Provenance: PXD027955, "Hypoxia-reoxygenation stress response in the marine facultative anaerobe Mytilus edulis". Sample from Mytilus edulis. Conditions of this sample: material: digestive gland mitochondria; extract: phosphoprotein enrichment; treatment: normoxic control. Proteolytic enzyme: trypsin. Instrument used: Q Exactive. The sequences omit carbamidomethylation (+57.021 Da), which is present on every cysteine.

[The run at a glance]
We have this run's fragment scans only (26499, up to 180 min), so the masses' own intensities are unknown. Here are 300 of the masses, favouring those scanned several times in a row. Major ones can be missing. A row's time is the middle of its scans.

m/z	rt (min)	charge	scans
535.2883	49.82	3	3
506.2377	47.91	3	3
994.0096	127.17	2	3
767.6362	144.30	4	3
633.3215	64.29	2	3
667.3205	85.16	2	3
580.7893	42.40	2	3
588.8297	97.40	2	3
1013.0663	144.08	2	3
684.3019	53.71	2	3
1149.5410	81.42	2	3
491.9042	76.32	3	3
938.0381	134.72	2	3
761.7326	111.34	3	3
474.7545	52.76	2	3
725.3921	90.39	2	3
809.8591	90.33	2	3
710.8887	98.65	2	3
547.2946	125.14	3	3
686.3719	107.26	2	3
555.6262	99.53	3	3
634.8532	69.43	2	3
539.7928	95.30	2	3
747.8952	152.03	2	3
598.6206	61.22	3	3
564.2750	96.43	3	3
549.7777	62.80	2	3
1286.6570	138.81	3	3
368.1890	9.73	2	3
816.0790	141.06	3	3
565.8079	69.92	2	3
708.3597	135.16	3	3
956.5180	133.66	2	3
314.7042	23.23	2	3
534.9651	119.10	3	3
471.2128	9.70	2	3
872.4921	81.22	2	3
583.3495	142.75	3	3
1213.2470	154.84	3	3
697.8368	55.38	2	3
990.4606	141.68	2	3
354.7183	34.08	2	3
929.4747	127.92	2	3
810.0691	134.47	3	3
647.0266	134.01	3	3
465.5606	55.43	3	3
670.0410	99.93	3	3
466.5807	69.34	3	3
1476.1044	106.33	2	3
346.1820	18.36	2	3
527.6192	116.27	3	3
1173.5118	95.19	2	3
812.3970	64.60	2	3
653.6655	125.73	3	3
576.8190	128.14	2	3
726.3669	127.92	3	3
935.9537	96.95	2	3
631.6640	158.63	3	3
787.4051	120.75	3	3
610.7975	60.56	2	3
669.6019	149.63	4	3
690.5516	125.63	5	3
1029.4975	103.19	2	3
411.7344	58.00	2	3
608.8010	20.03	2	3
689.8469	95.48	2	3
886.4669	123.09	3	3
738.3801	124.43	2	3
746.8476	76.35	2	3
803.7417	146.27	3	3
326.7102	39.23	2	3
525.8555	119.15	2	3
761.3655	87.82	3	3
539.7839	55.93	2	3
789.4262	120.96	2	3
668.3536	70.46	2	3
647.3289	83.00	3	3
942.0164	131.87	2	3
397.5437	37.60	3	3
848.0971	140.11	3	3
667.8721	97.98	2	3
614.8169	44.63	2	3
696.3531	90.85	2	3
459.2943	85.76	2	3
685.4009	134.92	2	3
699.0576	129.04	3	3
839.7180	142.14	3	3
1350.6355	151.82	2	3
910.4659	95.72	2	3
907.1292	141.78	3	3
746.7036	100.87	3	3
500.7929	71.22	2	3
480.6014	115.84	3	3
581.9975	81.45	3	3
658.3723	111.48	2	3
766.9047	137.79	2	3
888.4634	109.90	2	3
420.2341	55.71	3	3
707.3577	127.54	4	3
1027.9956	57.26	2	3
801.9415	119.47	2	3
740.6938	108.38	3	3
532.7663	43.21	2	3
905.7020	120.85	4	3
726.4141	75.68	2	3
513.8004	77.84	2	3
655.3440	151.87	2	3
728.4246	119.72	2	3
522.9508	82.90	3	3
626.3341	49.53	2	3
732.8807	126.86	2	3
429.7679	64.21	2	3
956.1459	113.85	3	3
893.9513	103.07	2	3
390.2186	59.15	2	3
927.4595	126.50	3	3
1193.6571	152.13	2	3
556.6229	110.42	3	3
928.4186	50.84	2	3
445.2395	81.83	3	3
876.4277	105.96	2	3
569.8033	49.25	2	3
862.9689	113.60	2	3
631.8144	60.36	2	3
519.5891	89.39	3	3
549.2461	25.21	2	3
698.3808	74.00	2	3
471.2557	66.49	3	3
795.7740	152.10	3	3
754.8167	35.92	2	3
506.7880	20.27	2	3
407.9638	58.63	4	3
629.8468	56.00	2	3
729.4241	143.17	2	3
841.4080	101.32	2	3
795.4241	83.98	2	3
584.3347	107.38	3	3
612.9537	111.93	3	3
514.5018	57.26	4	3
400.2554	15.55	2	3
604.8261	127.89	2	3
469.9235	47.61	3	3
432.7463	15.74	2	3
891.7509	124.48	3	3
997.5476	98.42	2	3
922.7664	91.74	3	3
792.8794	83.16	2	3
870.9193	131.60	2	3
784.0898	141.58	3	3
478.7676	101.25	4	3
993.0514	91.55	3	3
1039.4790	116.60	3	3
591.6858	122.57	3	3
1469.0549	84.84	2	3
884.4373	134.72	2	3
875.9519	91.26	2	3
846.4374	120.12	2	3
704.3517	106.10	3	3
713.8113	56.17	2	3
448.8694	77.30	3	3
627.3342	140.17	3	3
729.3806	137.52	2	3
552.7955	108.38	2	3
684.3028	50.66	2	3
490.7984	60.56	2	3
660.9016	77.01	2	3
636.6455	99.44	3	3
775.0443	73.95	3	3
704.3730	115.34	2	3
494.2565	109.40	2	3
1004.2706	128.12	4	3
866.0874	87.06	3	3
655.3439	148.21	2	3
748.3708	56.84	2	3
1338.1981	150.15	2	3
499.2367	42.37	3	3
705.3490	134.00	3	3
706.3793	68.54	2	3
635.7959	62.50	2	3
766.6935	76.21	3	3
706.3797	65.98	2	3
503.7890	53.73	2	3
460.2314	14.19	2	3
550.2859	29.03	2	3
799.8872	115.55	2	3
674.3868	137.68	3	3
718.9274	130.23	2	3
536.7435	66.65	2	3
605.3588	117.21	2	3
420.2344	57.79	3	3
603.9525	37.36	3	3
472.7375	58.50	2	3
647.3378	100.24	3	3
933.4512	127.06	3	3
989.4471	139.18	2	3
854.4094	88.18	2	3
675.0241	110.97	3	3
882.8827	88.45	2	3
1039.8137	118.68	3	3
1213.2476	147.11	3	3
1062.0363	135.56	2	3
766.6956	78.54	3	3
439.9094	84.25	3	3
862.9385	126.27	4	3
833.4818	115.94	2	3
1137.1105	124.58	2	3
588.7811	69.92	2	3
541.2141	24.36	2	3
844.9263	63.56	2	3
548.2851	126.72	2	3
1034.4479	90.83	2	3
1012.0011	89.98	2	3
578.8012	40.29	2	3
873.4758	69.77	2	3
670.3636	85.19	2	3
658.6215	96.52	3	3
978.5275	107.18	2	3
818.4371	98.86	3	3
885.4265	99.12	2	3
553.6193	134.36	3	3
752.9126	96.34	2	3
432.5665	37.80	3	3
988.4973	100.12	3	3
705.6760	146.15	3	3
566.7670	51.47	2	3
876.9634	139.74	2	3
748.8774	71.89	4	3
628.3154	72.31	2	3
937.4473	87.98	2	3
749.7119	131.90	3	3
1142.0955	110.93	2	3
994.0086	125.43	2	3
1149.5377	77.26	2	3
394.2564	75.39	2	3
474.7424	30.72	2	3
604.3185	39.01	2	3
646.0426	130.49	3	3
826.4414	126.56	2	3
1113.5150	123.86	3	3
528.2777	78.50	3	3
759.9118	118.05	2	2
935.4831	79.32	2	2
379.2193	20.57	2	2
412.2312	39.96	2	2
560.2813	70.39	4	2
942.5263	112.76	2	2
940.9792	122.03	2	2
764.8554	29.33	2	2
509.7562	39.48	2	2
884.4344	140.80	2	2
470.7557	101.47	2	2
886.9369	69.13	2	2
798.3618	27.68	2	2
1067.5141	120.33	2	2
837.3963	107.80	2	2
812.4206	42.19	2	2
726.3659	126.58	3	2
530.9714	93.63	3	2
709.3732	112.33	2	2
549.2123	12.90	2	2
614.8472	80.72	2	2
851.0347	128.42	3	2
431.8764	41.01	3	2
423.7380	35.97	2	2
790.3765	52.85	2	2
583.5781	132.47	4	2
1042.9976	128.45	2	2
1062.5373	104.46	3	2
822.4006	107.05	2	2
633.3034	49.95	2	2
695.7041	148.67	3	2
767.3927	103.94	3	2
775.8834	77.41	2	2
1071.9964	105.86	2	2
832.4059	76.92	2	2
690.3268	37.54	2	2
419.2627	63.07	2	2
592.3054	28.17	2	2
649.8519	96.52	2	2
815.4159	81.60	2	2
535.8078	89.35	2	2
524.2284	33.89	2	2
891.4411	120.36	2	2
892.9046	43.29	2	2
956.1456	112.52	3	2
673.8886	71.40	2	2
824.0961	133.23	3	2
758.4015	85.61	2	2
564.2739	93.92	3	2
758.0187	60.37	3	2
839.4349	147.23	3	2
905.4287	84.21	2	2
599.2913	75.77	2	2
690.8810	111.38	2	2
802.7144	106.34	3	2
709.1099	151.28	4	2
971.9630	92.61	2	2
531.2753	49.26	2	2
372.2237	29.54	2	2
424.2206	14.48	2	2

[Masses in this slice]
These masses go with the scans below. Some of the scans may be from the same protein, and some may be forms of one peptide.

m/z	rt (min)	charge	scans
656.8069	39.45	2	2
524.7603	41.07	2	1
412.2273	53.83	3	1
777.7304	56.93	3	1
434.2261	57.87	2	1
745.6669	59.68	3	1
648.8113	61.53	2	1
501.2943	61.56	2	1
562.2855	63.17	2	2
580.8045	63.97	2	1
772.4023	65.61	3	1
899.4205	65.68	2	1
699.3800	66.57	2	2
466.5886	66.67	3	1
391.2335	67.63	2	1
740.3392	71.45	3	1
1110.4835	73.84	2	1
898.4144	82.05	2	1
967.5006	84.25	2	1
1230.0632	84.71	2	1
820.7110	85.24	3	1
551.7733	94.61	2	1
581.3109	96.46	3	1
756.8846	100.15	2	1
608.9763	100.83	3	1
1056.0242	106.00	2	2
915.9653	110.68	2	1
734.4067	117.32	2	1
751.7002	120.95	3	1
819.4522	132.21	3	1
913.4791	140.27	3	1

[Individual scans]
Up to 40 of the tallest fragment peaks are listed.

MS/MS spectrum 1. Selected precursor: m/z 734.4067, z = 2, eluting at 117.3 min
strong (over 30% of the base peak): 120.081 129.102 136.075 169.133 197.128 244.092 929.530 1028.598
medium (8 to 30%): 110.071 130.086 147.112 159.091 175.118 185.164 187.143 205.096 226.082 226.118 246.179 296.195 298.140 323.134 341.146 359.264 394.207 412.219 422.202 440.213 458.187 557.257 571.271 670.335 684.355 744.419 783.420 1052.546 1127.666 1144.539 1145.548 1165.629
Top candidate: ENPVVGDVADILVK
Estimated confidence: 99%
Lower-ranked matches: none
Source protein: ARHGEF12 (MEDL_16250, A0A8S3R9B0)
Ion assignments:
| m/z | ion |
|---|---|
| 129.102 | y(1)-H2O |
| 130.086 | y(1)-NH3 |
| 147.112 | y(1) |
| 226.082 | b(2)-H2O |
| 244.092 | b(2) |
| 246.179 | y(2) |
| 296.195 | internal PVV |
| 323.134 | b(3)-H2O |
| 341.146 | b(3) |
| 359.264 | y(3) |
| 412.219 | a(4) |
| 422.202 | b(4)-H2O |
| 440.213 | b(4) |
| 929.530 | y(9) |
| 1028.598 | y(10) |
| 1127.666 | y(11) |

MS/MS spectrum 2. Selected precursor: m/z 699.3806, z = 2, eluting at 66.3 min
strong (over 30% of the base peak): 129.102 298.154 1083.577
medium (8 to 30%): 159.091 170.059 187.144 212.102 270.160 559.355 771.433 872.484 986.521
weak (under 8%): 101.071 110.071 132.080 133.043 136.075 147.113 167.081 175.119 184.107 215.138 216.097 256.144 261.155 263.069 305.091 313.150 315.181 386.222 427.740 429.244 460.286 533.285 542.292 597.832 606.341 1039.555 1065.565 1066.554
Top candidate: WKPNTPDVTALR
Estimated confidence: 99%
Lower-ranked matches: none
Source protein: Uncharacterized protein (MEDL_11222, A0A8S3QT49)
Ion assignments:
| m/z | ion |
|---|---|
| 159.091 | immonium W |
| 175.119 | y(1) |
| 184.107 | internal PN-CO |
| 212.102 | internal PN |
| 216.097 | internal NT |
| 298.154 | b(2)-NH3 |
| 313.150 | internal PNT |
| 315.181 | b(2) |
| 386.222 | y(7)++ |
| 427.740 | y(8)-H2O++ |
| 460.286 | y(4) |
| 533.285 | y(10)-H2O++ |
| 542.292 | y(10)++ |
| 559.355 | y(5) |
| 597.832 | y(11)-NH3++ |
| 606.341 | y(11)++ |
| 771.433 | y(7) |
| 872.484 | y(8) |
| 986.521 | y(9) |
| 1065.565 | y(10)-H2O |
| 1066.554 | y(10)-NH3 |
| 1083.577 | y(10) |

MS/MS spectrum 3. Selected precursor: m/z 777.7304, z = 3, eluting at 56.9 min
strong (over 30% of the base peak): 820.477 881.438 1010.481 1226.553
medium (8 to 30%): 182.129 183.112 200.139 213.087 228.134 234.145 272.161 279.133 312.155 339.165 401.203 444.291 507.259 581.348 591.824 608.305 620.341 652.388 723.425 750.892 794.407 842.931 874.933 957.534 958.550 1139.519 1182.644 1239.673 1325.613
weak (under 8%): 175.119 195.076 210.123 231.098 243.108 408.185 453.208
Top candidate: QVQNITM(ox)NFGPQHPAAHGVLR
Estimated confidence: 99%
Lower-ranked matches: none
Source protein: Complex I-49kD (MEDL_26464, A0A8S3RW55)
Ion assignments:
| m/z | ion |
|---|---|
| 175.119 | y(1) |
| 200.139 | a(2) |
| 210.123 | b(2)-H2O |
| 228.134 | b(2) |
| 243.108 | internal QN |
| 339.165 | b(3)-NH3 |
| 444.291 | y(4) |
| 453.208 | b(4)-NH3 |
| 581.348 | y(5) |
| 591.824 | y(11)++ |
| 620.341 | y(12)++ |
| 652.388 | y(6) |
| 723.425 | y(7) |
| 750.892 | y(14)++ |
| 820.477 | y(8) |
| 842.931 | y(16)-CH4SO++ |
| 874.933 | y(16)++ |
| 957.534 | y(9) |
| 1182.644 | y(11) |
| 1239.673 | y(12) |

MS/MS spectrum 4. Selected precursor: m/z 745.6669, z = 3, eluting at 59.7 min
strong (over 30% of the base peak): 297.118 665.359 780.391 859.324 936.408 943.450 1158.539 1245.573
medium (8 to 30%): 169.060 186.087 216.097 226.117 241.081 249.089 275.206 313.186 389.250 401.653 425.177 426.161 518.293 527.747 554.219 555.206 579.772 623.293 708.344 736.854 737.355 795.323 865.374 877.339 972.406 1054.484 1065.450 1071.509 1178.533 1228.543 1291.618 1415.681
Top candidate: QGQEEM(ox)TGISSQYDFENKK
Estimated confidence: 99%
Lower-ranked matches: none
Source protein: Uncharacterized protein (MEDL_11222, A0A8S3QT49)
Ion assignments:
| m/z | ion |
|---|---|
| 169.060 | b(2)-NH3 |
| 186.087 | b(2) |
| 216.097 | internal SQ |
| 249.089 | internal M(ox)T |
| 275.206 | y(2) |
| 297.118 | b(3)-NH3 |
| 389.250 | y(3) |
| 425.177 | b(4)-H2O |
| 426.161 | b(4)-NH3 |
| 518.293 | y(4) |
| 527.747 | y(8)-NH3++ |
| 554.219 | b(5)-H2O |
| 555.206 | b(5)-NH3 |
| 579.772 | y(9)++ |
| 623.293 | y(10)++ |
| 665.359 | y(5) |
| 708.344 | y(12)++ |
| 780.391 | y(6) |
| 859.324 | b(8)-H2O |
| 877.339 | b(8) |
| 943.450 | y(7) |
| 972.406 | b(9)-H2O |
| 1054.484 | y(8)-NH3 |
| 1071.509 | y(8) |
| 1158.539 | y(9) |
| 1228.543 | y(10)-NH3 |
| 1245.573 | y(10) |
| 1415.681 | y(12) |

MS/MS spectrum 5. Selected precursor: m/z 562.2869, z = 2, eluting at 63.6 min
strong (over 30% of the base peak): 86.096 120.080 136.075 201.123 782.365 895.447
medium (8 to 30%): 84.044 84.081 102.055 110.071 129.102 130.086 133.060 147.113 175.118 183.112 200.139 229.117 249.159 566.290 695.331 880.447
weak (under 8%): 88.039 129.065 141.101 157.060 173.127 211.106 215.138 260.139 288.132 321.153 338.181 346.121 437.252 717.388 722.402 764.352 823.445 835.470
Top candidate: EVLSEEVYR
Estimated confidence: 99%
Lower-ranked matches: none
Source protein: ARHGEF12 (MEDL_16250, A0A8S3R9B0)
Ion assignments:
| m/z | ion |
|---|---|
| 84.044 | immonium E-H2O |
| 86.096 | immonium L/I |
| 102.055 | a(1) |
| 136.075 | immonium Y |
| 175.118 | y(1) |
| 201.123 | a(2) |
| 211.106 | b(2)-H2O |
| 229.117 | b(2) |
| 321.153 | y(2)-NH3 |
| 338.181 | y(2) |
| 346.121 | internal SEE |
| 437.252 | y(3) |
| 566.290 | y(4) |
| 695.331 | y(5) |
| 764.352 | y(6)-H2O |
| 782.365 | y(6) |
| 895.447 | y(7) |

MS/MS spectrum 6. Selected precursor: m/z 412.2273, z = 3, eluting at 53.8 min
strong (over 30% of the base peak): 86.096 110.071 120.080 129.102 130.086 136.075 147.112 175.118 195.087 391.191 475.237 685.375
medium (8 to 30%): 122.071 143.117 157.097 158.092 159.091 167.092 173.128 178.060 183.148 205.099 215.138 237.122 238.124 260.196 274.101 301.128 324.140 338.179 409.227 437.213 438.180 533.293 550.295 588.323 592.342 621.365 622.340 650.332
Top candidate: GHELIPLHYR
Estimated confidence: 99%
Lower-ranked matches: none
Source protein: non-specific serine/threonine protein kinase (MEDL_58966, A0A8S3UKW2)
Ion assignments:
| m/z | ion |
|---|---|
| 86.096 | immonium L/I |
| 110.071 | immonium H |
| 136.075 | immonium Y |
| 158.092 | y(1)-NH3 |
| 167.092 | a(2) |
| 175.118 | y(1) |
| 195.087 | b(2) |
| 238.124 | y(3)++ |
| 301.128 | internal HY |
| 338.179 | y(2) |
| 437.213 | b(4) |
| 475.237 | y(3) |
| 550.295 | b(5) |
| 588.323 | y(4) |
| 685.375 | y(5) |

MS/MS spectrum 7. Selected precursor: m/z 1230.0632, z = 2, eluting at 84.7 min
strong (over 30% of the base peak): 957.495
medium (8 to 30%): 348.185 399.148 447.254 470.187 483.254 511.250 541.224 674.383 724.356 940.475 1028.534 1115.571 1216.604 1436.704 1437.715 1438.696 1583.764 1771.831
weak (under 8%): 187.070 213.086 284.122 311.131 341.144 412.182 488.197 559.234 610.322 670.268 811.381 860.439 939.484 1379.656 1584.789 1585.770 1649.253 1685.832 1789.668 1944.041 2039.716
Top candidate: ETEGAAESTFGYTSAPGEGGIVNSK
Estimated confidence: 99%
Lower-ranked matches: none
Source protein: SSR2 (MEDL_5306, A0A8S3Q078)
Ion assignments:
| m/z | ion |
|---|---|
| 187.070 | internal EG |
| 213.086 | b(2)-H2O |
| 284.122 | internal PGE |
| 341.144 | internal PGEG |
| 348.185 | y(3) |
| 399.148 | b(4)-H2O |
| 447.254 | y(4) |
| 470.187 | b(5)-H2O |
| 488.197 | b(5) |
| 511.250 | internal PGEGGI |
| 541.224 | b(6)-H2O |
| 559.234 | b(6) |
| 670.268 | b(7)-H2O |
| 674.383 | y(7) |
| 860.439 | y(9) |
| 939.484 | y(10)-H2O |
| 940.475 | y(10)-NH3 |
| 957.495 | y(10) |
| 1028.534 | y(11) |
| 1115.571 | y(12) |
| 1216.604 | y(13) |
| 1379.656 | y(14) |
| 1436.704 | y(15) |
| 1437.715 | y(15) 13C |
| 1583.764 | y(16) |
| 1771.831 | y(18) |

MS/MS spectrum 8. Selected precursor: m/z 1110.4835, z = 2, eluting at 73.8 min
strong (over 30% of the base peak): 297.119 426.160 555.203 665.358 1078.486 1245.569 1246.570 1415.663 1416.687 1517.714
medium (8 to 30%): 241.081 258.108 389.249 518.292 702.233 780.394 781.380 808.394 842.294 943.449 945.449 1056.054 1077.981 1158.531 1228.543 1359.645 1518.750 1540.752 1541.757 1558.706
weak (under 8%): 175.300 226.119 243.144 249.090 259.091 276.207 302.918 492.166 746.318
Compared with scan 4, the neutral mass is about 15.03 Da lighter. The peaks in common include that scan's y(3), y(4), y(5), y(6) and y(7).
Top candidate: QGQEEMTGISSQ(deam)YDFENKK
Estimated confidence: 65%
Lower-ranked matches: Q(deam)GQEEMTGISSQYDFENKK - 10%; none of these - 25%
These differ only in where the modification sits.
Source protein: Uncharacterized protein (MEDL_11222, A0A8S3QT49), if the peptide is right
Ion assignments, assuming the first:
| m/z | ion |
|---|---|
| 241.081 | internal EE-H2O |
| 243.144 | internal NK |
| 258.108 | internal QE |
| 259.091 | internal EE |
| 297.119 | b(3)-NH3 |
| 389.249 | y(3) |
| 426.160 | b(4)-NH3 |
| 518.292 | y(4) |
| 555.203 | b(5)-NH3 |
| 665.358 | y(5) |
| 780.394 | y(6) |
| 943.449 | y(7) |
| 1228.543 | y(10)-H2O |
| 1246.570 | y(10) |
| 1359.645 | y(11) |
| 1416.687 | y(12) |
| 1517.714 | y(13) |

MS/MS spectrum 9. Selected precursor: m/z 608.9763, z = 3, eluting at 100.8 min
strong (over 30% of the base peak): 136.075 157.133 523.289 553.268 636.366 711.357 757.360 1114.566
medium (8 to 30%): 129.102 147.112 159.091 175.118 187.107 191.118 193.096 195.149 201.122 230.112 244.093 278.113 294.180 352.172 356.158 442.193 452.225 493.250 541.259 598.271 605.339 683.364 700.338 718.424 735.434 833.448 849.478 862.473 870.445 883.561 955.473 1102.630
Top candidate: AFAGNHLPFIGFTYNR
Estimated confidence: 99%
Lower-ranked matches: none
Source protein: non-specific serine/threonine protein kinase (MEDL_58966, A0A8S3UKW2)
Ion assignments:
| m/z | ion |
|---|---|
| 136.075 | immonium Y |
| 175.118 | y(1) |
| 191.118 | a(2) |
| 278.113 | internal YN |
| 452.225 | y(3) |
| 553.268 | y(4) |
| 598.271 | b(6) |
| 683.364 | a(7) |
| 700.338 | y(5) |
| 711.357 | b(7) |
| 757.360 | y(6) |
| 870.445 | y(7) |
| 955.473 | b(9) |
| 1114.566 | y(9) |

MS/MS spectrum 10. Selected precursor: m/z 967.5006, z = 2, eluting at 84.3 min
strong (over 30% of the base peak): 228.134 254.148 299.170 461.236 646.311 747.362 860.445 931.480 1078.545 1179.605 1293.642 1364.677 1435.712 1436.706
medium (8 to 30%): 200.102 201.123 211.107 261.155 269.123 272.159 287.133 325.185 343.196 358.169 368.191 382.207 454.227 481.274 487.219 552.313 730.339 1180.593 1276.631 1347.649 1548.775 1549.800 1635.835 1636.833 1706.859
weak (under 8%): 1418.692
Top candidate: VQASLAANTFAITGQAENK
Estimated confidence: 99%
Lower-ranked matches: none
Source protein: Transcription factor BTF3 (MEDL_8644, A0A8S3Q9C1)
Ion assignments:
| m/z | ion |
|---|---|
| 200.102 | internal QA |
| 201.123 | internal SL |
| 211.107 | b(2)-NH3 |
| 228.134 | b(2) |
| 254.148 | internal ASL-H2O |
| 261.155 | y(2) |
| 269.123 | internal QAS-H2O |
| 272.159 | internal ASL |
| 287.133 | internal QAS |
| 299.170 | b(3) |
| 343.196 | internal ASLA |
| 358.169 | internal AANT |
| 368.191 | b(4)-H2O |
| 461.236 | y(4) |
| 481.274 | b(5)-H2O |
| 552.313 | b(6)-H2O |
| 646.311 | y(6) |
| 730.339 | y(7)-NH3 |
| 747.362 | y(7) |
| 860.445 | y(8) |
| 931.480 | y(9) |
| 1078.545 | y(10) |
| 1179.605 | y(11) |
| 1293.642 | y(12) |
| 1347.649 | y(13)-NH3 |
| 1364.677 | y(13) |
| 1418.692 | y(14)-NH3 |
| 1435.712 | y(14) |
| 1436.706 | y(14) 13C |
| 1635.835 | y(16) |
| 1706.859 | y(17) |

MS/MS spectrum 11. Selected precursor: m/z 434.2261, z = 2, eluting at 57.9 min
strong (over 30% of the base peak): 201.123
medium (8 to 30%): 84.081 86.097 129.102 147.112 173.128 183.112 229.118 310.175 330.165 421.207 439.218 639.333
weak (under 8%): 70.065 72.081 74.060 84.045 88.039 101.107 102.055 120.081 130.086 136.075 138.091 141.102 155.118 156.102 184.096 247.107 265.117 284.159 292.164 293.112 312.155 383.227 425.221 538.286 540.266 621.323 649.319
Top candidate: DLTVEYK
Estimated confidence: 99%
Lower-ranked matches: none
Source protein: SSR2 (MEDL_5306, A0A8S3Q078)
Ion assignments:
| m/z | ion |
|---|---|
| 72.081 | immonium V |
| 74.060 | immonium T |
| 84.045 | immonium E-H2O |
| 84.081 | immonium K-NH3 |
| 86.097 | immonium L/I |
| 88.039 | a(1) |
| 101.107 | immonium K |
| 102.055 | immonium E |
| 129.102 | y(1)-H2O |
| 130.086 | y(1)-NH3 |
| 136.075 | immonium Y |
| 147.112 | y(1) |
| 201.123 | a(2) |
| 229.118 | b(2) |
| 265.117 | internal EY-CO |
| 292.164 | y(2)-H2O |
| 293.112 | internal EY |
| 310.175 | y(2) |
| 312.155 | b(3)-H2O |
| 330.165 | b(3) |
| 421.207 | y(3)-H2O |
| 425.221 | parent-H2O++ |
| 439.218 | y(3) |
| 538.286 | y(4) |
| 540.266 | b(5)-H2O |
| 621.323 | y(5)-H2O |
| 639.333 | y(5) |

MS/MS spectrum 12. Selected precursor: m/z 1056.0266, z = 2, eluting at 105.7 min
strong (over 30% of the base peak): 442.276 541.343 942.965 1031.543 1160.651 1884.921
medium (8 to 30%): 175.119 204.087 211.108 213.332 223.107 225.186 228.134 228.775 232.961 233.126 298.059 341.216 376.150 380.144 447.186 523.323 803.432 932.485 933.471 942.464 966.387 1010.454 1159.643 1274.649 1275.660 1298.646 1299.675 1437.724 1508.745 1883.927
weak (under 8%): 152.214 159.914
Top candidate: VQPYDAYDKVEFDVPIGR
Estimated confidence: 99%
Lower-ranked matches: none
Source protein: Complex I-49kD (MEDL_26464, A0A8S3RW55)
Ion assignments:
| m/z | ion |
|---|---|
| 175.119 | y(1) |
| 211.108 | b(2)-NH3 |
| 228.134 | b(2) |
| 376.150 | internal PYD |
| 442.276 | y(4) |
| 447.186 | internal PYDA |
| 541.343 | y(5) |
| 803.432 | y(7) |
| 932.485 | y(8) |
| 933.471 | y(16)-H2O++ |
| 942.464 | y(16)++ |
| 1031.543 | y(9) |
| 1159.643 | y(10) |
| 1274.649 | y(11) |
| 1275.660 | y(11) 13C |
| 1437.724 | y(12) |
| 1508.745 | y(13) |
| 1883.927 | y(16) |

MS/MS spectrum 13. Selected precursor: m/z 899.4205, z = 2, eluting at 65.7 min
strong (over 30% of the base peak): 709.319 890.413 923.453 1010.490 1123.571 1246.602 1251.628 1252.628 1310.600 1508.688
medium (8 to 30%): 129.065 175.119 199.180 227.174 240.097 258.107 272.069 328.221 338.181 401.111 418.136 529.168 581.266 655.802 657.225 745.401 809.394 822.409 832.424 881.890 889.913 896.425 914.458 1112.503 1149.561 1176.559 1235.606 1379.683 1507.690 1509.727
Top candidate: QCEQQLSTLQNEYR picked at isotope +1
Estimated confidence: 99%
Lower-ranked matches: none
Source protein: non-specific serine/threonine protein kinase (MEDL_58966, A0A8S3UKW2)
Ion assignments:
| m/z | ion |
|---|---|
| 175.119 | y(1) |
| 240.097 | internal EQ-H2O |
| 258.107 | internal EQ |
| 272.069 | b(2)-NH3 |
| 338.181 | y(2) |
| 401.111 | b(3)-NH3 |
| 418.136 | b(3) |
| 529.168 | b(4)-NH3 |
| 581.266 | y(4) |
| 657.225 | b(5)-NH3 |
| 709.319 | y(5) |
| 822.409 | y(6) |
| 889.913 | parent-H2O++ |
| 890.413 | parent-H2O++ 13C |
| 923.453 | y(7) |
| 1010.490 | y(8) |
| 1123.571 | y(9) |
| 1251.628 | y(10) |
| 1252.628 | y(10) 13C |
| 1379.683 | y(11) |

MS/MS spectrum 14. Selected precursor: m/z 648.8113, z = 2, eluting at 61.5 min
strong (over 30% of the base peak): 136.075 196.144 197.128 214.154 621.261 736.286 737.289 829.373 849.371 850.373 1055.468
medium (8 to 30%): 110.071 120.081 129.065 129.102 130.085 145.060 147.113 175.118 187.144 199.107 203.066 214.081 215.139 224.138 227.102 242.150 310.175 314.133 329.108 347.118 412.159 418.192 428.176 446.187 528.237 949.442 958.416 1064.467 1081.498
Top candidate: QLPESMTAEYK
Estimated confidence: 99%
Lower-ranked matches: none
Source protein: Uncharacterized protein (MEDL_11222, A0A8S3QT49)
Ion assignments:
| m/z | ion |
|---|---|
| 129.102 | y(1)-H2O |
| 130.085 | y(1)-NH3 |
| 136.075 | immonium Y |
| 147.113 | y(1) |
| 214.154 | a(2) |
| 224.138 | b(2)-H2O |
| 242.150 | b(2) |
| 310.175 | y(2) |
| 314.133 | internal PES |
| 528.237 | y(9)++ |
| 829.373 | y(7) |
| 958.416 | y(8) |
| 1055.468 | y(9) |

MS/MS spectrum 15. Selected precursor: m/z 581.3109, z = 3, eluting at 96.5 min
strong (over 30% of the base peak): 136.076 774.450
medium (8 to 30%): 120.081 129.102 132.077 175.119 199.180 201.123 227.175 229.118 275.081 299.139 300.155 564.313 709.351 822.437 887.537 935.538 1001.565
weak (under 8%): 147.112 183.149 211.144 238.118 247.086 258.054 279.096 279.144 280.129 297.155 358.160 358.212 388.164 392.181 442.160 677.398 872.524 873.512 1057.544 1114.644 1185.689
Top candidate: YYDLALEDLQQIKK picked at isotope +2
Estimated confidence: 85%
Lower-ranked matches: none of these - 15%
Source protein: ARHGEF12 (MEDL_16250, A0A8S3R9B0)
Ion assignments:
| m/z | ion |
|---|---|
| 129.102 | y(1)-H2O |
| 136.076 | immonium Y |
| 147.112 | y(1) |
| 299.139 | a(2) |
| 300.155 | internal DLA |
| 358.160 | internal LED |
| 392.181 | internal YDL |
| 442.160 | b(3) |
| 872.524 | y(7) |
| 1001.565 | y(8) |
| 1114.644 | y(9) |
| 1185.689 | y(10) |

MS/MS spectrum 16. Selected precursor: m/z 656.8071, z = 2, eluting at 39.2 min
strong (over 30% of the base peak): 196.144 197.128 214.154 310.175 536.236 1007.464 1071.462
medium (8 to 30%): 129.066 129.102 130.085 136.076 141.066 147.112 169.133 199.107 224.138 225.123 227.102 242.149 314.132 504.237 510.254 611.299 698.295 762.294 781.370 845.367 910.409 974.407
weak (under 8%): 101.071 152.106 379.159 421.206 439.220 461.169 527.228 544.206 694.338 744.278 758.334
Against scan 14, this peptide measures about 15.99 Da heavier. Recurring here: that scan's b(2), y(1) and y(2). Moved by the same mass, divided by the ion's charge: that scan's y(7) to 845.367, y(8) to 974.407, y(9) to 1071.462, y(9)++ to 536.236.
Top candidate: QLPESM(ox)TAEYK
Estimated confidence: 99%
Lower-ranked matches: none
Source protein: Uncharacterized protein (MEDL_11222, A0A8S3QT49)
Ion assignments:
| m/z | ion |
|---|---|
| 101.071 | a(1) |
| 129.102 | y(1)-H2O |
| 130.085 | y(1)-NH3 |
| 136.076 | immonium Y |
| 147.112 | y(1) |
| 199.107 | internal PE-CO |
| 214.154 | a(2) |
| 224.138 | b(2)-H2O |
| 225.123 | b(2)-NH3 |
| 227.102 | internal PE |
| 242.149 | b(2) |
| 310.175 | y(2) |
| 314.132 | internal PES |
| 421.206 | y(3)-H2O |
| 439.220 | y(3) |
| 461.169 | internal PESM(ox) |
| 504.237 | y(9)-CH4SO++ |
| 510.254 | y(4) |
| 527.228 | y(9)-H2O++ |
| 536.236 | y(9)++ |
| 611.299 | y(5) |
| 694.338 | y(6)-CH4SO |
| 758.334 | y(6) |
| 781.370 | y(7)-CH4SO |
| 845.367 | y(7) |
| 910.409 | y(8)-CH4SO |
| 974.407 | y(8) |
| 1007.464 | y(9)-CH4SO |
| 1071.462 | y(9) |

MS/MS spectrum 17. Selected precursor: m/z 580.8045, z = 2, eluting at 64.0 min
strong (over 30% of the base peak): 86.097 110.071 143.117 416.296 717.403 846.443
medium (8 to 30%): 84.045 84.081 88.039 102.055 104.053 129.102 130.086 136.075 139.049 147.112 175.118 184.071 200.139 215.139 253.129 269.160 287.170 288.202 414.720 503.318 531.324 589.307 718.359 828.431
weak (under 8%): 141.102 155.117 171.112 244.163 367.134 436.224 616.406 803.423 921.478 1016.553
Top candidate: GSGIEWDLRK
Estimated confidence: 99%
Lower-ranked matches: none
Source protein: Complex I-49kD (MEDL_26464, A0A8S3RW55)
Ion assignments:
| m/z | ion |
|---|---|
| 84.045 | immonium E-H2O |
| 84.081 | immonium K-NH3 |
| 86.097 | immonium L/I |
| 88.039 | immonium D |
| 102.055 | immonium E |
| 129.102 | y(1)-H2O |
| 130.086 | y(1)-NH3 |
| 143.117 | internal GI-CO |
| 147.112 | y(1) |
| 171.112 | internal GI |
| 184.071 | b(3)-H2O |
| 414.720 | y(6)-H2O++ |
| 416.296 | y(3) |
| 531.324 | y(4) |
| 717.403 | y(5) |
| 828.431 | y(6)-H2O |
| 846.443 | y(6) |
| 1016.553 | y(8) |

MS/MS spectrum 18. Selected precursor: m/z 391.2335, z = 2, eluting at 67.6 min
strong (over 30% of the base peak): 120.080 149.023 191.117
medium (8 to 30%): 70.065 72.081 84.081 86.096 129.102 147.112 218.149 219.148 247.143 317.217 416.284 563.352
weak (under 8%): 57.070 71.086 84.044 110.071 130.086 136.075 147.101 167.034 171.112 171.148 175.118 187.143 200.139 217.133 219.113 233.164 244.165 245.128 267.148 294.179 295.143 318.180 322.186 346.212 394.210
Top candidate: AFFVVAK
Estimated confidence: 99%
Lower-ranked matches: none
Source protein: ARHGEF12 (MEDL_16250, A0A8S3R9B0)
Ion assignments:
| m/z | ion |
|---|---|
| 72.081 | immonium V |
| 84.081 | immonium K-NH3 |
| 120.080 | immonium F |
| 129.102 | y(1)-H2O |
| 130.086 | y(1)-NH3 |
| 147.112 | y(1) |
| 171.112 | internal VA |
| 191.117 | a(2) |
| 200.139 | y(2)-H2O |
| 218.149 | y(2) |
| 219.113 | b(2) |
| 219.148 | internal FV-CO |
| 247.143 | internal FV |
| 267.148 | internal FF-CO |
| 295.143 | internal FF |
| 317.217 | y(3) |
| 346.212 | internal FVV |
| 394.210 | internal FFV |
| 416.284 | y(4) |
| 563.352 | y(5) |

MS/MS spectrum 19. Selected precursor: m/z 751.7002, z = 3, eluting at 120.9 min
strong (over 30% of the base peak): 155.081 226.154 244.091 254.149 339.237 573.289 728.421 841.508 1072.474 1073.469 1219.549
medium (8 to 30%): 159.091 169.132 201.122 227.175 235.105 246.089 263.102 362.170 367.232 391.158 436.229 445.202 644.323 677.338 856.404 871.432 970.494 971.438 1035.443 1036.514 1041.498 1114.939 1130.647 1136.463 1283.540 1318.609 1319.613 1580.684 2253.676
Top candidate: GPVLLQDFVFTDEM(ox)AHFNR picked at isotope +1
Estimated confidence: 99%
Lower-ranked matches: none
Source protein: KatE (MEDL_49958, A0A8S3TUD7)
Ion assignments:
| m/z | ion |
|---|---|
| 155.081 | b(2) |
| 226.154 | a(3) |
| 254.149 | b(3) |
| 339.237 | a(4) |
| 362.170 | internal DFV |
| 367.232 | b(4) |
| 391.158 | internal QDF |
| 436.229 | y(3) |
| 573.289 | y(4) |
| 644.323 | y(5) |
| 856.404 | y(7)-CH4SO |
| 1072.474 | y(9)-CH4SO |
| 1073.469 | y(9)-CH4SO 13C |
| 1136.463 | y(9) |
| 1219.549 | y(10)-CH4SO |
| 1283.540 | y(10) |
| 1318.609 | y(11)-CH4SO |
| 1319.613 | y(11)-CH4SO 13C |

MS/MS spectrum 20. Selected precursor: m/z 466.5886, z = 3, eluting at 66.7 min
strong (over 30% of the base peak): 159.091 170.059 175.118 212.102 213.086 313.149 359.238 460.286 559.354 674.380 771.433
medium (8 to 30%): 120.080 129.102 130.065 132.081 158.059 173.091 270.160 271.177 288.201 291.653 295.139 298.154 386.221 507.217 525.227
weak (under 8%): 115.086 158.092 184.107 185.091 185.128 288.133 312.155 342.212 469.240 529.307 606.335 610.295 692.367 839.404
Same neutral mass as scan 2, in a different charge state and at about the same time. Recurring here: that scan's y(1), y(4), y(5), y(7), y(7)++ and y(11)++.
Top candidate: WKPNTPDVTALR
Estimated confidence: 99%
Lower-ranked matches: none
Source protein: Uncharacterized protein (MEDL_11222, A0A8S3QT49)
Ion assignments:
| m/z | ion |
|---|---|
| 158.092 | b(2)++ |
| 159.091 | immonium W |
| 173.091 | internal TA |
| 175.118 | y(1) |
| 184.107 | internal PN-CO |
| 185.091 | internal PD-CO |
| 185.128 | internal AL |
| 212.102 | internal PN |
| 213.086 | internal PD |
| 271.177 | y(2)-NH3 |
| 288.201 | y(2) |
| 295.139 | internal PNT-H2O |
| 298.154 | b(2)-NH3 |
| 312.155 | internal PDV |
| 313.149 | internal PNT |
| 342.212 | y(3)-NH3 |
| 359.238 | y(3) |
| 386.221 | y(7)++ |
| 460.286 | y(4) |
| 525.227 | internal PNTPD |
| 559.354 | y(5) |
| 606.335 | y(11)++ |
| 610.295 | b(5)-NH3 |
| 674.380 | y(6) |
| 771.433 | y(7) |
| 839.404 | b(7) |

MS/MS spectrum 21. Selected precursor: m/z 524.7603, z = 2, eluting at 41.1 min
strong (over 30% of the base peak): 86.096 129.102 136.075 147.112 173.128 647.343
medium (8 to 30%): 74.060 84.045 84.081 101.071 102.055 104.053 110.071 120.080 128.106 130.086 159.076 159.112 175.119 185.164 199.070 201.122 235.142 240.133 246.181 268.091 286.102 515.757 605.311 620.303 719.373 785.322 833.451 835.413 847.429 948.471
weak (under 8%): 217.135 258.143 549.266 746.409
Top candidate: QDSLTEEVK
Estimated confidence: 90%
Lower-ranked matches: none
Source protein: ARHGEF12 (MEDL_16250, A0A8S3R9B0)
Ion assignments:
| m/z | ion |
|---|---|
| 74.060 | immonium T |
| 84.045 | immonium E-H2O |
| 84.081 | immonium K-NH3 |
| 86.096 | immonium L/I |
| 101.071 | a(1) |
| 102.055 | immonium E |
| 129.102 | y(1)-H2O |
| 130.086 | y(1)-NH3 |
| 147.112 | y(1) |
| 246.181 | y(2) |
| 515.757 | parent-H2O++ |
| 605.311 | y(5) |
| 785.322 | b(7)-H2O |
Likely also present: VTGAVACLEK, charge 2, m/z 524.28; its peaks: b(2) 201.122, b(3) 258.143, y(5) 620.303, y(6) 719.373, y(8) 847.429

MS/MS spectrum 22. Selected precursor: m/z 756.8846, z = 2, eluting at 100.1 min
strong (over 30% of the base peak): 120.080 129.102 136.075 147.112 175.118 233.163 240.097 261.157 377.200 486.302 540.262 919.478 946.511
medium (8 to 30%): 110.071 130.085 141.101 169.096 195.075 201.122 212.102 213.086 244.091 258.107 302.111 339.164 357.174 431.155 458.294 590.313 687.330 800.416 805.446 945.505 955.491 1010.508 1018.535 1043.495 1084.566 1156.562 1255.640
Top candidate: QEVINELFYTEK
Estimated confidence: 99%
Lower-ranked matches: none
Source protein: ARHGEF12 (MEDL_16250, A0A8S3R9B0)
Ion assignments:
| m/z | ion |
|---|---|
| 120.080 | immonium F |
| 129.102 | y(1)-H2O |
| 130.085 | y(1)-NH3 |
| 136.075 | immonium Y |
| 147.112 | y(1) |
| 233.163 | internal LF-CO |
| 240.097 | b(2)-H2O |
| 244.091 | internal NE |
| 258.107 | b(2) |
| 261.157 | internal LF |
| 339.164 | b(3)-H2O |
| 357.174 | b(3) |
| 377.200 | y(3) |
| 540.262 | y(4) |
| 687.330 | y(5) |
| 800.416 | y(6) |
| 955.491 | b(8)-H2O |
| 1043.495 | y(8) |
| 1255.640 | y(10) |

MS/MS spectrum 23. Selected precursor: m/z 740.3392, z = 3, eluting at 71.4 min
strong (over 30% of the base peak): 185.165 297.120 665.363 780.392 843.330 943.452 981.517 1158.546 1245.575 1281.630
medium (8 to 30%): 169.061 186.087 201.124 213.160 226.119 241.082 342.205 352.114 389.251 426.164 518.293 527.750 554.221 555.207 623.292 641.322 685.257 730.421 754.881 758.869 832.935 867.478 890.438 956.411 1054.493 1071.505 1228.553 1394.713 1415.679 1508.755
Compared with scan 4, this peptide measures about 15.98 Da lighter. Shared peaks include that scan's y(5), y(6), y(7), y(8), y(9), y(10), y(10)++ and y(12).
Top candidate: QGQEEMTGISSQYDFENKK
Estimated confidence: 99%
Lower-ranked matches: none
Source protein: Uncharacterized protein (MEDL_11222, A0A8S3QT49)
Ion assignments:
| m/z | ion |
|---|---|
| 169.061 | b(2)-NH3 |
| 186.087 | b(2) |
| 201.124 | internal IS |
| 297.120 | b(3)-NH3 |
| 389.251 | y(3) |
| 426.164 | b(4)-NH3 |
| 518.293 | y(4) |
| 527.750 | y(8)-NH3++ |
| 554.221 | b(5)-H2O |
| 555.207 | b(5)-NH3 |
| 623.292 | y(10)++ |
| 665.363 | y(5) |
| 685.257 | b(6)-H2O |
| 758.869 | y(13)++ |
| 780.392 | y(6) |
| 843.330 | b(8)-H2O |
| 943.452 | y(7) |
| 956.411 | b(9)-H2O |
| 1054.493 | y(8)-NH3 |
| 1071.505 | y(8) |
| 1158.546 | y(9) |
| 1228.553 | y(10)-NH3 |
| 1245.575 | y(10) |
| 1415.679 | y(12) |

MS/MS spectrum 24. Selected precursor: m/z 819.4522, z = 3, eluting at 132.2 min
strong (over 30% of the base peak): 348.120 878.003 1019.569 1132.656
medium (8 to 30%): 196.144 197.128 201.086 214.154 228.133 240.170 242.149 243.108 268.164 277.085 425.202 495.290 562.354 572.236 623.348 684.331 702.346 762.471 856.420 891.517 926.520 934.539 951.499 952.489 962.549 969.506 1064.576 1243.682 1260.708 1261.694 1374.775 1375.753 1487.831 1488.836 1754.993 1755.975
Top candidate: QIAEM(ox)LPGILNQLGAESLSSLKK
Estimated confidence: 99%
Lower-ranked matches: none
Source protein: Transcription factor BTF3 (MEDL_8644, A0A8S3Q9C1)
Ion assignments:
| m/z | ion |
|---|---|
| 201.086 | internal AE |
| 214.154 | a(2) |
| 228.133 | internal LN |
| 242.149 | b(2) |
| 243.108 | internal NQ |
| 268.164 | internal LPG |
| 277.085 | internal EM(ox) |
| 348.120 | internal AEM(ox) |
| 425.202 | b(4)-NH3 |
| 495.290 | internal PGILN |
| 562.354 | y(5) |
| 572.236 | b(5)-NH3 |
| 623.348 | internal PGILNQ |
| 684.331 | b(6)-H2O |
| 702.346 | b(6) |
| 762.471 | y(7) |
| 856.420 | b(8) |
| 878.003 | y(17)++ |
| 891.517 | y(8) |
| 934.539 | y(18)++ |
| 951.499 | b(9)-H2O |
| 952.489 | b(9)-NH3 |
| 962.549 | y(9) |
| 969.506 | b(9) |
| 1019.569 | y(10) |
| 1064.576 | b(10)-H2O |
| 1132.656 | y(11) |
| 1243.682 | y(12)-NH3 |
| 1260.708 | y(12) |
| 1487.831 | y(14) |
| 1488.836 | y(14) 13C |
| 1754.993 | y(17) |

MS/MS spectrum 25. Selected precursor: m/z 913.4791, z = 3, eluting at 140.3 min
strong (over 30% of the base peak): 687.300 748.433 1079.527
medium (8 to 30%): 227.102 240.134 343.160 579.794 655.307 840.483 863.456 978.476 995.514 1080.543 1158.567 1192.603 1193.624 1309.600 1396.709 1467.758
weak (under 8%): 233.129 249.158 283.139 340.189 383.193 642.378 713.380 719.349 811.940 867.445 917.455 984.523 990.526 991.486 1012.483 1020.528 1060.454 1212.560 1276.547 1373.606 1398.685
Top candidate: VDQLKEPGQYIAGFITDDPYLVTR
Estimated confidence: 90%
Lower-ranked matches: none
Source protein: Choline monooxygenase, chloroplastic (MEDL_9681, A0A8S3QDE2)
Ion assignments:
| m/z | ion |
|---|---|
| 227.102 | internal EP |
| 283.139 | internal PGQ |
| 343.160 | b(3) |
| 579.794 | b(10)++ |
| 713.380 | b(6) |
| 748.433 | y(6) |
| 863.456 | y(7) |
| 867.445 | b(8) |
| 978.476 | y(8) |
| 995.514 | b(9) |
| 1079.527 | y(9) |
| 1158.567 | b(10) |
| 1192.603 | y(10) |
| 1396.709 | y(12) |
| 1467.758 | y(13) |

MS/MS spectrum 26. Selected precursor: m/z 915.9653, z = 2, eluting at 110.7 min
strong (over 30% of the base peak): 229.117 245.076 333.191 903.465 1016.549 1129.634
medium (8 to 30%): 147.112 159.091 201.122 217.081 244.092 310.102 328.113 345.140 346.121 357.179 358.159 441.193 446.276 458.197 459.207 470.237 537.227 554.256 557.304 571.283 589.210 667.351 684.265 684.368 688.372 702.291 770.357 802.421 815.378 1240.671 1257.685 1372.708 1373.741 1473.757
Top candidate: IDETDQLLTNNQIWK
Estimated confidence: 99%
Lower-ranked matches: none
Source protein: Complex I-49kD (MEDL_26464, A0A8S3RW55)
Ion assignments:
| m/z | ion |
|---|---|
| 147.112 | y(1) |
| 159.091 | immonium W |
| 201.122 | a(2) |
| 217.081 | internal TD |
| 229.117 | b(2) |
| 244.092 | internal DQ |
| 245.076 | internal DE |
| 328.113 | internal DET-H2O |
| 333.191 | y(2) |
| 345.140 | internal TDQ |
| 346.121 | internal DET |
| 358.159 | b(3) |
| 441.193 | b(4)-H2O |
| 446.276 | y(3) |
| 458.197 | internal TNNQ |
| 459.207 | b(4) |
| 470.237 | internal NNQI |
| 557.304 | y(4)-NH3 |
| 688.372 | y(5) |
| 702.291 | b(6) |
| 802.421 | y(6) |
| 815.378 | b(7) |
| 903.465 | y(7) |
| 1016.549 | y(8) |
| 1129.634 | y(9) |
| 1240.671 | y(10)-NH3 |
| 1257.685 | y(10) |
| 1372.708 | y(11) |
| 1473.757 | y(12) |

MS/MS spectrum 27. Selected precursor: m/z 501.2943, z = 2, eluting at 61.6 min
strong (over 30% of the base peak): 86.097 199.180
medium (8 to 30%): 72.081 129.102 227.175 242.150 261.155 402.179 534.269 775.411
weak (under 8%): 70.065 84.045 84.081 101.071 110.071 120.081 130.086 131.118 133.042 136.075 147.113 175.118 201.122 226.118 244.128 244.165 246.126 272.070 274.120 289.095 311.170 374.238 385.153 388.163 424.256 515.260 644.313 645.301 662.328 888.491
Top candidate: IILQCLNK
Estimated confidence: 99%
Lower-ranked matches: none
Source protein: Complex I-49kD (MEDL_26464, A0A8S3RW55)
Ion assignments:
| m/z | ion |
|---|---|
| 84.045 | immonium Q-NH3 |
| 84.081 | immonium K-NH3 |
| 86.097 | immonium L/I |
| 101.071 | immonium Q |
| 129.102 | y(1)-H2O |
| 130.086 | y(1)-NH3 |
| 133.042 | immonium C(cam) |
| 147.113 | y(1) |
| 199.180 | a(2) |
| 227.175 | b(2) |
| 242.150 | internal LQ |
| 244.128 | y(2)-NH3 |
| 246.126 | internal CL-CO |
| 261.155 | y(2) |
| 274.120 | internal CL |
| 289.095 | internal QC |
| 374.238 | y(3) |
| 388.163 | internal CLN |
| 402.179 | internal LQC |
| 515.260 | internal ILQC |
| 534.269 | y(4) |
| 645.301 | y(5)-NH3 |
| 662.328 | y(5) |
| 775.411 | y(6) |
| 888.491 | y(7) |

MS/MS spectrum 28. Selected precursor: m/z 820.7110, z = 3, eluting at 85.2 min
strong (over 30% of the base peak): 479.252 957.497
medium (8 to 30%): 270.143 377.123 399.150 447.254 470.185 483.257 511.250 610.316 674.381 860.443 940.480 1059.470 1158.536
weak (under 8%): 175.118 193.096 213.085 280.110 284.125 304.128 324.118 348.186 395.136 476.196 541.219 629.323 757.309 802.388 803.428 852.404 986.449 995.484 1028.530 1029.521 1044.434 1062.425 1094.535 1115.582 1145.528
Top candidate: ETEGAAESTFGYTSAPGEGGIVNSK picked at isotope +1
Estimated confidence: 90%
Lower-ranked matches: none
Source protein: SSR2 (MEDL_5306, A0A8S3Q078)
Ion assignments:
| m/z | ion |
|---|---|
| 213.085 | b(2)-H2O |
| 284.125 | internal PGE |
| 348.186 | y(3) |
| 399.150 | b(4)-H2O |
| 447.254 | y(4) |
| 470.185 | b(5)-H2O |
| 479.252 | y(10)++ |
| 511.250 | internal PGEGGI |
| 541.219 | b(6)-H2O |
| 674.381 | y(7) |
| 803.428 | y(8) |
| 860.443 | y(9) |
| 957.497 | y(10) |
| 1028.530 | y(11) |
| 1062.425 | b(11)-H2O |

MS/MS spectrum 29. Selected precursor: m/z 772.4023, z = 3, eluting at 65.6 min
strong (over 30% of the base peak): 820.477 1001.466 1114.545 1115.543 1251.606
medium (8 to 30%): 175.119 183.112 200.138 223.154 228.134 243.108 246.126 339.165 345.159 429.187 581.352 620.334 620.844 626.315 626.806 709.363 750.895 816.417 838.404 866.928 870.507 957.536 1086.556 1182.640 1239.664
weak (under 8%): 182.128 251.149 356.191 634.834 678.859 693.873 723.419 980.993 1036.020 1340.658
Compared with scan 3, the neutral mass is about 15.98 Da lighter. Recurring here: scan 3's y(5), y(7), y(8), y(9), y(11), y(12), y(12)++ and y(14)++. Shifted by that mass, divided by the ion's charge: that scan's y(16)++ to 866.928.
Top candidate: QVQNITMNFGPQHPAAHGVLR
Estimated confidence: 99%
Lower-ranked matches: none
Source protein: Complex I-49kD (MEDL_26464, A0A8S3RW55)
Ion assignments:
| m/z | ion |
|---|---|
| 175.119 | y(1) |
| 200.138 | a(2) |
| 228.134 | b(2) |
| 243.108 | internal QN |
| 339.165 | b(3)-NH3 |
| 356.191 | b(3) |
| 581.352 | y(5) |
| 620.334 | y(12)++ |
| 693.873 | y(13)++ |
| 723.419 | y(7) |
| 750.895 | y(14)++ |
| 816.417 | y(15)++ |
| 820.477 | y(8) |
| 866.928 | y(16)++ |
| 957.536 | y(9) |
| 1036.020 | y(19)-NH3++ |
| 1115.543 | b(10)-H2O |
| 1182.640 | y(11) |
| 1239.664 | y(12) |
| 1340.658 | b(12)-H2O |

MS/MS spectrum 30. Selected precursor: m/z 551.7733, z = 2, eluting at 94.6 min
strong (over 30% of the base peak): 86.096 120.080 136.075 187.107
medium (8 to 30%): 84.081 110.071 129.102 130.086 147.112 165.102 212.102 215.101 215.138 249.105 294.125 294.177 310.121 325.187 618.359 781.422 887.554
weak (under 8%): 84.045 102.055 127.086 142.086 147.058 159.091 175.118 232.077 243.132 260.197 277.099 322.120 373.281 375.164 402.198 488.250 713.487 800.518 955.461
Top candidate: no reliable match

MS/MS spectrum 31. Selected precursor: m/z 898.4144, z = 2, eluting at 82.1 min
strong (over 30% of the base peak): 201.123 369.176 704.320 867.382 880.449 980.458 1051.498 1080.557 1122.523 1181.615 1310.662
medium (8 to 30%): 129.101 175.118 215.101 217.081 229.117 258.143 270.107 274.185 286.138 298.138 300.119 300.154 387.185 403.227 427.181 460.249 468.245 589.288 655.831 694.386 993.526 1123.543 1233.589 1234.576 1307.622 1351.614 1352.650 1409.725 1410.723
Top candidate: DLSETQAALYDEGQQK
Estimated confidence: 90%
Lower-ranked matches: none
Source protein: non-specific serine/threonine protein kinase (MEDL_58966, A0A8S3UKW2)
Ion assignments:
| m/z | ion |
|---|---|
| 129.101 | y(1)-H2O |
| 201.123 | a(2) |
| 229.117 | b(2) |
| 258.143 | y(2)-NH3 |
| 298.138 | b(3)-H2O |
| 403.227 | y(3) |
| 427.181 | b(4)-H2O |
| 460.249 | y(4) |
| 589.288 | y(5) |
| 704.320 | y(6) |
| 867.382 | y(7) |
| 980.458 | y(8) |
| 1051.498 | y(9) |
| 1122.523 | y(10) |
| 1233.589 | y(11)-NH3 |
| 1351.614 | y(12) |

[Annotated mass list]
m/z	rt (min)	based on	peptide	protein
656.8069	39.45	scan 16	QLPESM(ox)TAEYK	Uncharacterized protein (A0A8S3QT49)
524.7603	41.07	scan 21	QDSLTEEVK	ARHGEF12 (A0A8S3R9B0)
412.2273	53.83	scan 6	GHELIPLHYR	non-specific serine/threonine protein kinase (A0A8S3UKW2)
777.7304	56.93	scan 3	QVQNITM(ox)NFGPQHPAAHGVLR	Complex I-49kD (A0A8S3RW55)
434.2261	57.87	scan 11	DLTVEYK	SSR2 (A0A8S3Q078)
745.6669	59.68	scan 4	QGQEEM(ox)TGISSQYDFENKK	Uncharacterized protein (A0A8S3QT49)
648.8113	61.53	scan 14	QLPESMTAEYK	Uncharacterized protein (A0A8S3QT49)
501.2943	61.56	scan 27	IILQCLNK	Complex I-49kD (A0A8S3RW55)
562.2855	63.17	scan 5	EVLSEEVYR	ARHGEF12 (A0A8S3R9B0)
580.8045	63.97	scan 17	GSGIEWDLRK	Complex I-49kD (A0A8S3RW55)
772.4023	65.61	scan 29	QVQNITMNFGPQHPAAHGVLR	Complex I-49kD (A0A8S3RW55)
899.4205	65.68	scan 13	QCEQQLSTLQNEYR picked at isotope +1	non-specific serine/threonine protein kinase (A0A8S3UKW2)
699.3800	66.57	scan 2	WKPNTPDVTALR	Uncharacterized protein (A0A8S3QT49)
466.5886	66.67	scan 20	WKPNTPDVTALR	Uncharacterized protein (A0A8S3QT49)
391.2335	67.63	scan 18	AFFVVAK	ARHGEF12 (A0A8S3R9B0)
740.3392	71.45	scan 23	QGQEEMTGISSQYDFENKK	Uncharacterized protein (A0A8S3QT49)
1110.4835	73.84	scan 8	QGQEEMTGISSQ(deam)YDFENKK (uncertain)	Uncharacterized protein (A0A8S3QT49), if the peptide is right
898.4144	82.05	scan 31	DLSETQAALYDEGQQK	non-specific serine/threonine protein kinase (A0A8S3UKW2)
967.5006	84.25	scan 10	VQASLAANTFAITGQAENK	Transcription factor BTF3 (A0A8S3Q9C1)
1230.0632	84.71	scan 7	ETEGAAESTFGYTSAPGEGGIVNSK	SSR2 (A0A8S3Q078)
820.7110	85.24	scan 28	ETEGAAESTFGYTSAPGEGGIVNSK picked at isotope +1	SSR2 (A0A8S3Q078)
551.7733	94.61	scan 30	not assigned	-
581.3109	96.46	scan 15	YYDLALEDLQQIKK picked at isotope +2	ARHGEF12 (A0A8S3R9B0)
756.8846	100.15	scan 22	QEVINELFYTEK	ARHGEF12 (A0A8S3R9B0)
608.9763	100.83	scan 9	AFAGNHLPFIGFTYNR	non-specific serine/threonine protein kinase (A0A8S3UKW2)
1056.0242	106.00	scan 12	VQPYDAYDKVEFDVPIGR	Complex I-49kD (A0A8S3RW55)
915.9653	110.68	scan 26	IDETDQLLTNNQIWK	Complex I-49kD (A0A8S3RW55)
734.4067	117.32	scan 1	ENPVVGDVADILVK	ARHGEF12 (A0A8S3R9B0)
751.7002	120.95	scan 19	GPVLLQDFVFTDEM(ox)AHFNR picked at isotope +1	KatE (A0A8S3TUD7)
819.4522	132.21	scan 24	QIAEM(ox)LPGILNQLGAESLSSLKK	Transcription factor BTF3 (A0A8S3Q9C1)
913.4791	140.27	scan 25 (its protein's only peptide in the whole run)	VDQLKEPGQYIAGFITDDPYLVTR	Choline monooxygenase, chloroplastic (A0A8S3QDE2) (rests on one peptide)

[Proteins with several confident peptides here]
- Scans 1, 5, 15, 18, 21 and 22: 6 peptides of ARHGEF12 (MEDL_16250, A0A8S3R9B0). These scans cover residues 163-176, 850-858, 868-879, 933-946, 1196-1202 and 1570-1578 of its 1757 residues.
- Scans 2, 4, 14, 16, 20 and 23: 3 peptides of Uncharacterized protein (MEDL_11222, A0A8S3QT49). These scans cover residues 463-474, 540-550 and 560-578 of its 1413 residues. Scan 8 may belong here too.
- Scans 3, 12, 17, 26, 27 and 29: 5 peptides of Complex I-49kD (MEDL_26464, A0A8S3RW55). These scans cover residues 9-29, 180-194, 220-247 and 268-275 of its 388 residues.
- Scans 6, 9, 13 and 31: 4 peptides of non-specific serine/threonine protein kinase (MEDL_58966, A0A8S3UKW2). These scans cover residues 360-375, 709-722, 1032-1047 and 1177-1186 of its 1312 residues.
- Scans 7, 11 and 28: 2 peptides of SSR2 (MEDL_5306, A0A8S3Q078). These scans cover residues 21-27 and 82-106 of its 152 residues.
- Scans 10 and 24: 2 peptides of Transcription factor BTF3 (MEDL_8644, A0A8S3Q9C1). These scans cover residues 98-139 of its 179 residues.